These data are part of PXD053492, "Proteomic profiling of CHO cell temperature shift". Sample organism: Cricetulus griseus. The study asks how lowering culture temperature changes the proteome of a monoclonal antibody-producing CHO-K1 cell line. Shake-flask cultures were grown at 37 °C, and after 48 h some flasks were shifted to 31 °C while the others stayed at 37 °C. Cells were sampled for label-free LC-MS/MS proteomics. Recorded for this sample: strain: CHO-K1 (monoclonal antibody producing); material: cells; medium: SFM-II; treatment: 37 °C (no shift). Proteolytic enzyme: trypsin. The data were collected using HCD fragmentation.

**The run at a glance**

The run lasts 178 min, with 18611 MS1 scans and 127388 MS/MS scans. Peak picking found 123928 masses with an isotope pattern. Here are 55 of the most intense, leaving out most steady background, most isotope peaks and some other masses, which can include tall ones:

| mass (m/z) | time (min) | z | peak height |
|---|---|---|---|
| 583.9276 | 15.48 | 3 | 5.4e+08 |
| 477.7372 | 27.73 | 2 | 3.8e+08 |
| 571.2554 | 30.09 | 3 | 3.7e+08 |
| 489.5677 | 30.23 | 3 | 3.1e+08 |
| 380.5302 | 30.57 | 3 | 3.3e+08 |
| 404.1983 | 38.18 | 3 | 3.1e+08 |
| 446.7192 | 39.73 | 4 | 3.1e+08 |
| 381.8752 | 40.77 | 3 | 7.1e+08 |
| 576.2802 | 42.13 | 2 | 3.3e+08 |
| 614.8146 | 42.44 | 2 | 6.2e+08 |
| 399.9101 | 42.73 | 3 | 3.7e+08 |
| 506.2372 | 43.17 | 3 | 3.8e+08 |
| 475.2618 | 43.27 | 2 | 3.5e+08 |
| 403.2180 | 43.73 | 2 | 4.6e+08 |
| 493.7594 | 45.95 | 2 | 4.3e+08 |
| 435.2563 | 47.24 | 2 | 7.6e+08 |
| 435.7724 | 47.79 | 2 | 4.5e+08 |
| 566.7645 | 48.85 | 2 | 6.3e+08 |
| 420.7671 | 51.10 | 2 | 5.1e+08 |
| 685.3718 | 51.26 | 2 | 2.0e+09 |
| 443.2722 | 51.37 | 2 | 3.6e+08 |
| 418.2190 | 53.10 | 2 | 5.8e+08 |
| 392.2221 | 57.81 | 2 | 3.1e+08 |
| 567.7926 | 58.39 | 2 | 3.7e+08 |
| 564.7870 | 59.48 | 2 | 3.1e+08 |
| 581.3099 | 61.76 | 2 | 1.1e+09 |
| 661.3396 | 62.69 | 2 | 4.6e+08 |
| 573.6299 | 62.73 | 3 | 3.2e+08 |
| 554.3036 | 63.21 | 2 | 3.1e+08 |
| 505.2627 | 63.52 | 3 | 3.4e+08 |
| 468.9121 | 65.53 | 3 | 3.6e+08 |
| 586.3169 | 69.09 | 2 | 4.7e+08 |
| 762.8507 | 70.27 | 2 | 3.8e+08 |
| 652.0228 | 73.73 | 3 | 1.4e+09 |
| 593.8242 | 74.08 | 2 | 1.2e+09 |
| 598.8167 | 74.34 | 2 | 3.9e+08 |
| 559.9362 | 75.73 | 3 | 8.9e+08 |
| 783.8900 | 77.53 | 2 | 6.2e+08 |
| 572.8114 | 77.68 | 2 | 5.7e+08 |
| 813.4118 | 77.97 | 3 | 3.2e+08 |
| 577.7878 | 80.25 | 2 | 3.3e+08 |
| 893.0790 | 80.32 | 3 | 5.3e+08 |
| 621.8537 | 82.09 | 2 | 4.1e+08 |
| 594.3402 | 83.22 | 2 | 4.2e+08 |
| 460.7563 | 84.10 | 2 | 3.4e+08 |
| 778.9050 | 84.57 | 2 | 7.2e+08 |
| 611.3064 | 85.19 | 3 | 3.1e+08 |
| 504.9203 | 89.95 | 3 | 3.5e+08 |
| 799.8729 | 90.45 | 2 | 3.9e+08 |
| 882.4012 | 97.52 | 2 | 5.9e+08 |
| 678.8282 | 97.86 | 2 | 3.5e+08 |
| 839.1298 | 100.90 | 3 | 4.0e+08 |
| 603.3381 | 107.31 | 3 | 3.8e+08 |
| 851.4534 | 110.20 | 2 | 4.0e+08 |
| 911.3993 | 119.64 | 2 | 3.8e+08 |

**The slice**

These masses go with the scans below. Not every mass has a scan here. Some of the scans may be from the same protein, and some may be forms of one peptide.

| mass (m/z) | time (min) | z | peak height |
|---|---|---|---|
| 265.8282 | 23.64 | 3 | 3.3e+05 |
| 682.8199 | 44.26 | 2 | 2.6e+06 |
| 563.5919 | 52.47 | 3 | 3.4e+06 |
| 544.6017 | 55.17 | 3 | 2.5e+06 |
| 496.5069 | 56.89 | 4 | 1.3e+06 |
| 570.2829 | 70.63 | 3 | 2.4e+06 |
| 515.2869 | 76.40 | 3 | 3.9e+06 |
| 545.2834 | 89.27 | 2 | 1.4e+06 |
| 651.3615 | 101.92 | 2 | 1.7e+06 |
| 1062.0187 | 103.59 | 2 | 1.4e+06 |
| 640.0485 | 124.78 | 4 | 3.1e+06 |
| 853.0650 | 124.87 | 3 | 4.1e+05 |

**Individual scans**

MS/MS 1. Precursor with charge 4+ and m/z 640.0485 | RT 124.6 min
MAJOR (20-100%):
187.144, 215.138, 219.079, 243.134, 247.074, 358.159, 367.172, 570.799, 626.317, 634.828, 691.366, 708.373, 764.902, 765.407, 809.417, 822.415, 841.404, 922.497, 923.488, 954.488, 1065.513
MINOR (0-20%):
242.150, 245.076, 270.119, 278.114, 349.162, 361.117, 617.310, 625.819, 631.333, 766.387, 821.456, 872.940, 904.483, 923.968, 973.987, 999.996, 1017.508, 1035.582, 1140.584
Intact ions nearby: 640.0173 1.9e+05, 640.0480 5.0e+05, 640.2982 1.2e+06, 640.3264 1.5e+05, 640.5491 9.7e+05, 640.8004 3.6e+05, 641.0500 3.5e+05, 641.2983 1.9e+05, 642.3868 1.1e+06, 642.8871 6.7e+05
Peak labels:
y3 +HGG	270.12
y4 +P	367.17
y6 +LH	617.31
y8 +SH	841.40
y9 +I	954.49
y11 +SV	1140.58
y11++	570.80
y12++ +Q	634.83
y13++ +I	691.37
y14++ +F	764.90
y15++ +D	822.42
y16++ +T	872.94
y18++ +TT	973.99
y19++ +S	1017.51
b2 +DM	247.07
b4 +GG	361.12
y4-H2O	349.16
y12-H2O++	625.82
y12-NH3++	626.32
a2	219.08
internal IQ	242.15
internal GGY	278.11
y14++ M+1	765.41
Interpretation: DMGGYSTTTDFIQSVISHLHPHGG
Match confidence: 0.99

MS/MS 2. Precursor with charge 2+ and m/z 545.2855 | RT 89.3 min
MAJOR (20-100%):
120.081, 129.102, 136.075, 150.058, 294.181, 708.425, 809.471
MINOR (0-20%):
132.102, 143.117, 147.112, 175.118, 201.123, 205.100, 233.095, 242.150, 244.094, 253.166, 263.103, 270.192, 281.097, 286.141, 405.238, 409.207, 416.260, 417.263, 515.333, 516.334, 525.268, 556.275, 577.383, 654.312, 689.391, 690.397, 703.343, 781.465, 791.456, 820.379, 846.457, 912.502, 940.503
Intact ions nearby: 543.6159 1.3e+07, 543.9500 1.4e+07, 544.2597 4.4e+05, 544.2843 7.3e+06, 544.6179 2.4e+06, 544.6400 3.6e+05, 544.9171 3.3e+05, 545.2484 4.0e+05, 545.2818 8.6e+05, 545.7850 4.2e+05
Peak labels:
y1 +M	150.06
y2 +M	281.10
y7	820.38
b2 +LR	270.19
b5 +PPI	577.38
b6 +M	708.43
b7 +T	809.47
b7++	405.24
b8 +M	940.50
b2-NH3	253.17
b7-H2O	791.46
Interpretation: LRPPIMTMM
Match confidence: 0.99

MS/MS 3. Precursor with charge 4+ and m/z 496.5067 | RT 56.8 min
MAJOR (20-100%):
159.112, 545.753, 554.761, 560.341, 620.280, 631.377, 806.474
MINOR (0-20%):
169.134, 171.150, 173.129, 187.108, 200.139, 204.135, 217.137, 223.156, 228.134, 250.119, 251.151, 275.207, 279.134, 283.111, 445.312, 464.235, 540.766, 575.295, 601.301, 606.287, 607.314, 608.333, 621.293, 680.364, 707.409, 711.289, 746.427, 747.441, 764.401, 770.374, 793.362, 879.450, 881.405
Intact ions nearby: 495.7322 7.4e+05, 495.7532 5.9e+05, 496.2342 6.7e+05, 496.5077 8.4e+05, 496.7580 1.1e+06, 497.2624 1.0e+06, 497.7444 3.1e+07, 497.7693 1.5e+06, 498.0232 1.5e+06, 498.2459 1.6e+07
Peak labels:
y2 +KK	275.21
y4 +AV	445.31
y5 +D	560.34
y6 +A	631.38
b2 +HL	251.15
b5 +NLE	607.31
b6 +Y	770.37
b9++ +HSN	554.76
b10++ +M	620.28
b9-H2O++	545.75
a2	223.16
internal LN-CO	200.14
internal LN	228.13
Interpretation: HLNLEYHSNMIADAVKK
Match confidence: 0.99

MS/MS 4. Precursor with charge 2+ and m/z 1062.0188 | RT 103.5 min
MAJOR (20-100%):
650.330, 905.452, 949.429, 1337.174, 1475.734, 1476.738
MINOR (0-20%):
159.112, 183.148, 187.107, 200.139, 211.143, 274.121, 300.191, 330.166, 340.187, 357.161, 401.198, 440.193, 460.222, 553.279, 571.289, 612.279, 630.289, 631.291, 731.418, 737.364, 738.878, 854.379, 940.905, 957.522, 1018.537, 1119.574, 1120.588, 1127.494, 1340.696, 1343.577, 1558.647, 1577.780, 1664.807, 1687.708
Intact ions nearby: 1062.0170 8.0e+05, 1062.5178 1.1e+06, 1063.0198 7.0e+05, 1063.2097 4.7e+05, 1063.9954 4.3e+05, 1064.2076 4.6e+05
Peak labels:
y4	553.28
y5 +P	650.33
y6 +S	737.36
y8 +PA	905.45
y9 +I	1018.54
y10 +T	1119.57
y13 +PC(+57.02)V	1475.73
b2 +SV	187.11
b3 +L	300.19
b4 +C(+57.02)	460.22
b6-H2O	630.29
a2	159.11
internal IP-CO	183.15
internal IP	211.14
internal LC(+57.02)	274.12
internal PC(+57.02)V	357.16
internal PC(+57.02)VTI	571.29
internal PASPFM	631.29
Interpretation: SVLC(+57.02)STPC(+57.02)VTIPASPFMQK
Match confidence: 0.99

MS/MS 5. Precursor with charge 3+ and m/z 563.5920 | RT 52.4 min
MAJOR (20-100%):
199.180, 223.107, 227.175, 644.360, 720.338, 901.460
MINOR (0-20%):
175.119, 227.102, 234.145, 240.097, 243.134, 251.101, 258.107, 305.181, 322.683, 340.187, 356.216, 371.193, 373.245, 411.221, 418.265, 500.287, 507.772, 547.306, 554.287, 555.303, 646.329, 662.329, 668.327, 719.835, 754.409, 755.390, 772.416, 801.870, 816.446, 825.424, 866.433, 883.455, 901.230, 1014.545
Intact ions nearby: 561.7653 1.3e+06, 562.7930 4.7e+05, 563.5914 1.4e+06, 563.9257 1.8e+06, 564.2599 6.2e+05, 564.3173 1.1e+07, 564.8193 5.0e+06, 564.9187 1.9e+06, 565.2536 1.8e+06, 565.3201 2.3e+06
Peak labels:
y1 +R	175.12
y5	646.33
y7 +GL	816.45
y10++ +GPH	554.29
y12++ +SE	662.33
y13++ +D	719.84
b2 +SY	251.10
a2	223.11
y13++ M+1	720.34
Interpretation: SYDSEGPHGLPYNPR
Match confidence: 0.90

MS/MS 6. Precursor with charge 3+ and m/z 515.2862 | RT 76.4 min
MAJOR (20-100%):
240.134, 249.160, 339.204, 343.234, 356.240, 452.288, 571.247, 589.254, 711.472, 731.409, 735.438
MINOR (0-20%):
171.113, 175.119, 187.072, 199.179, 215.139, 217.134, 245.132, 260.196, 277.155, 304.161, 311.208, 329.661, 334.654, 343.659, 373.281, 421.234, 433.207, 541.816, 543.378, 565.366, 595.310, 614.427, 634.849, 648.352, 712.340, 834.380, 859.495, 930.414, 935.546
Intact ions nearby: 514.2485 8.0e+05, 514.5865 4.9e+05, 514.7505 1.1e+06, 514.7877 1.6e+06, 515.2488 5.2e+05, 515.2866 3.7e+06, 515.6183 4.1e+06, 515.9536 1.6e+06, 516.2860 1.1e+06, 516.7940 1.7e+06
Peak labels:
y2 +LK	260.20
y3 +I	373.28
y5 +AV	543.38
y6 +A	614.43
y7 +P	711.47
y7++	356.24
b6	589.25
b7++ +P	343.66
b9 +FP	930.41
y11-NH3++	541.82
b6-H2O	571.25
b7-H2O++	334.65
internal AV	171.11
internal PAA	240.13
internal PAAV	339.20
internal PAAVI	452.29
internal PAAVIL	565.37
Interpretation: NKDSGSPFPAAVILK
Match confidence: 0.99

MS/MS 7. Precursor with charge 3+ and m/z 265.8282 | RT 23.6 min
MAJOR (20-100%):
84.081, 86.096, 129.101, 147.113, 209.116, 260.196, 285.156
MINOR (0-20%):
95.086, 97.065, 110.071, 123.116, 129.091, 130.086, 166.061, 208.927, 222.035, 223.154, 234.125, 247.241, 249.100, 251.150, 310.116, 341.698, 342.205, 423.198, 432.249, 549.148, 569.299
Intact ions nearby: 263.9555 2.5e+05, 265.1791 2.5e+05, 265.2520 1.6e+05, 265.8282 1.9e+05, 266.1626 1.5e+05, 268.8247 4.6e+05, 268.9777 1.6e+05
Peak labels:
y1 +K	147.11
y2 +I	260.20
y4 +GD	432.25
y5 +H	569.30
y5++	285.16
y6++ +L	341.70
y1-H2O	129.10
y1-NH3	130.09
internal LH-CO	223.15
internal LH	251.15
internal HGD	310.12
internal LHGD	423.20
imm K-NH3	84.08
imm L/I	86.10
imm H	110.07
Interpretation: LLHGDIK
Match confidence: 0.95

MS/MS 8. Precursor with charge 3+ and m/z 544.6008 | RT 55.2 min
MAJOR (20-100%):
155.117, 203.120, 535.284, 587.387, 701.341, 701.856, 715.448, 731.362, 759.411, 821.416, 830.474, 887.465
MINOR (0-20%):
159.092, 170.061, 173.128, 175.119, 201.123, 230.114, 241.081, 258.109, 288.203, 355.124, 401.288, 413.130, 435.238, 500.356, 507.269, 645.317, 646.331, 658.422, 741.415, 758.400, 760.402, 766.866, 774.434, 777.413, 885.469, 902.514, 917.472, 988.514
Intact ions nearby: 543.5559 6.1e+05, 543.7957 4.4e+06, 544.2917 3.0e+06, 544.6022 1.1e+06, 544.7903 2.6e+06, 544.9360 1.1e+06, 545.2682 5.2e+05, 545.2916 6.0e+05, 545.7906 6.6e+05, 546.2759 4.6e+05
Peak labels:
y1 +R	175.12
y4 +FQG	507.27
y8	821.42
y13++	701.34
y14++ +M	766.87
a2	203.12
Interpretation: VMLDQSHGSAVFQGR
Match confidence: 0.90

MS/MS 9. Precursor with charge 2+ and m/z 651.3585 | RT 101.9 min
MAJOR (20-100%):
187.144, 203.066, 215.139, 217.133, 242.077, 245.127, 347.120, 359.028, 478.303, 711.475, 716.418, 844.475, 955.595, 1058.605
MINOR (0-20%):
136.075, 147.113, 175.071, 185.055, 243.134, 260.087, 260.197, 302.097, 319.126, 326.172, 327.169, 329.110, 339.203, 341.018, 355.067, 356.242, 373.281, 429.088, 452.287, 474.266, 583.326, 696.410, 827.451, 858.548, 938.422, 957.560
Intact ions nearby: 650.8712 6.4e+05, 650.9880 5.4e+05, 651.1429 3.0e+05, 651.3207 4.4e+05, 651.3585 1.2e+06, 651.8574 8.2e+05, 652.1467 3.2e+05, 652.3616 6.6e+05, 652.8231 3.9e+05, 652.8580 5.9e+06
Relative to scan 6, the neutral mass is about 242.13 Da lighter. Shared peaks include scan 6's y2, y3, y7 and y7++. Shifted by that mass: that scan's b6 to 347.12 (b4 here).
Peak labels:
y1 +K	147.11
y2 +L	260.20
y3 +I	373.28
y7	711.48
y7++	356.24
y8 +F	858.55
y9 +P	955.60
y9++	478.30
b2 +DS	203.07
b3 +G	260.09
b4 +S	347.12
b2-H2O	185.06
b3-H2O	242.08
b4-H2O	329.11
a2	175.07
a4	319.13
internal PF-CO	217.13
internal PF	245.13
internal PAAV	339.20
internal PAAVI	452.29
internal PFPAAV	583.33
Interpretation: DSGSPFPAAVILK
Match confidence: 0.99
Probably mixed in: ELTLQDVELLK/2 at m/z 650.87, with b2 243.13, y6 716.42, y7 844.48, y8 957.56, y9 1058.61

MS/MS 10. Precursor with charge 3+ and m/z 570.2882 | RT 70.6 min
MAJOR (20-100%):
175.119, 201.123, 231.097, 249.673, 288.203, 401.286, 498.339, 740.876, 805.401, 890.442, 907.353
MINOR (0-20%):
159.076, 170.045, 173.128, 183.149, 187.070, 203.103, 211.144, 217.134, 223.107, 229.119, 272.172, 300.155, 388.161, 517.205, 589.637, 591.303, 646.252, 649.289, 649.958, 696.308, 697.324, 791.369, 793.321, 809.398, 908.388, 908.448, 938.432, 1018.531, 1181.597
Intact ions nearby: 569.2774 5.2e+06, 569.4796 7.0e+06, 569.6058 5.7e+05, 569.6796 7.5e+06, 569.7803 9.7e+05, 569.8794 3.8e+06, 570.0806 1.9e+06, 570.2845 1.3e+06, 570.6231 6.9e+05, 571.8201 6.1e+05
Peak labels:
y1 +R	175.12
y2 +L	288.20
y6	791.37
y7 +V	890.44
y8 +K	1018.53
y9 +Y	1181.60
y9++	591.30
y12++ +GEI	740.88
y13++ +E	805.40
b2 +VE	229.12
a2	201.12
internal GEI	300.16
Interpretation: VEGEIYKVDEQMLR
Match confidence: 0.99
Probably mixed in: SYHEEFNPPKEPMKDDITGEPLIR/5 at m/z 569.28, with b3 388.16, y3 401.29, y4 498.34, b4 517.21, b7 907.35

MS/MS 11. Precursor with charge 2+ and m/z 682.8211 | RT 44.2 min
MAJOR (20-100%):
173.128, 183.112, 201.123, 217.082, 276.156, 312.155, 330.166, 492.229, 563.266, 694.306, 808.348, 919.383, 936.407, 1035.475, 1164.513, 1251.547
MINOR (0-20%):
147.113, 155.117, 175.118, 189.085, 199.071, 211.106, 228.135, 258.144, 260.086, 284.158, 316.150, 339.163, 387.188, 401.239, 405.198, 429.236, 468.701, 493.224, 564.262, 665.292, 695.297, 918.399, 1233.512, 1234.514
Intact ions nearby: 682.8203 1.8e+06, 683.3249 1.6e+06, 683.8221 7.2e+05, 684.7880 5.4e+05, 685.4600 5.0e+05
Peak labels:
y1 +K	147.11
y2 +E	276.16
y3 +E	405.20
y4 +S	492.23
y5 +A	563.27
y6 +M	694.31
y7 +N	808.35
y8 +Q	936.41
y9 +V	1035.48
y10 +E	1164.51
y11 +S	1251.55
b2 +LS	201.12
b3 +E	330.17
b4 +V	429.24
y2-H2O	258.14
y3-H2O	387.19
y8-H2O	918.40
y8-NH3	919.38
y11-NH3	1234.51
b2-H2O	183.11
b3-H2O	312.16
a2	173.13
a4	401.24
internal SE-CO	189.09
internal SE-H2O	199.07
internal SE	217.08
internal VQ	228.14
internal SEV	316.15
Interpretation: LSEVQNMASEEK
Match confidence: 0.99

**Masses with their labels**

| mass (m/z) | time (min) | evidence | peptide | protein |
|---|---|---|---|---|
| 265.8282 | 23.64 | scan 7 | LLHGDIK | Pbk |
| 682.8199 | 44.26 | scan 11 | LSEVQNMASEEK | Idh3b |
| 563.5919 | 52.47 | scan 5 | SYDSEGPHGLPYNPR | Ggact |
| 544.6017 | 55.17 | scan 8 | VMLDQSHGSAVFQGR | Ggact |
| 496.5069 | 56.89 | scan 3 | HLNLEYHSNMIADAVKK | Idh3b |
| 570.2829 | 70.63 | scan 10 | VEGEIYKVDEQMLR | Ggact |
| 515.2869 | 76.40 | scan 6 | NKDSGSPFPAAVILK | Pbk |
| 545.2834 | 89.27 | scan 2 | LRPPIMTMM | Lanosterol 14-alpha demethylase (G3GXG4) |
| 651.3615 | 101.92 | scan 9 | DSGSPFPAAVILK | Pbk |
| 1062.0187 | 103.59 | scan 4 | SVLC(+57.02)STPC(+57.02)VTIPASPFMQK | Pbk |
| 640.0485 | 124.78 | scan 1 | DMGGYSTTTDFIQSVISHLHPHGG | Idh3b |
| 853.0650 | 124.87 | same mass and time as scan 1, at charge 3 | DMGGYSTTTDFIQSVISHLHPHGG | Idh3b |

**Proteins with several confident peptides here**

- Scans 1, 3 and 11: 3 peptides of Isocitrate dehydrogenase [NAD] subunit, mitochondrial (Idh3b, G3H450). These scans cover residues 85-96, 335-351 and 362-385 of its 385 residues.
- Scans 4, 6, 7 and 9: 4 peptides of Lymphokine-activated killer T-cell-originated protein kinase (Pbk, G3HNI7). These scans cover residues 19-37, 131-145 and 163-169 of its 323 residues.
- Scans 5, 8 and 10: 3 peptides of Gamma-glutamylaminecyclotransferase (Ggact, G3HGS3). These scans cover residues 19-33, 63-76 and 132-146 of its 149 residues.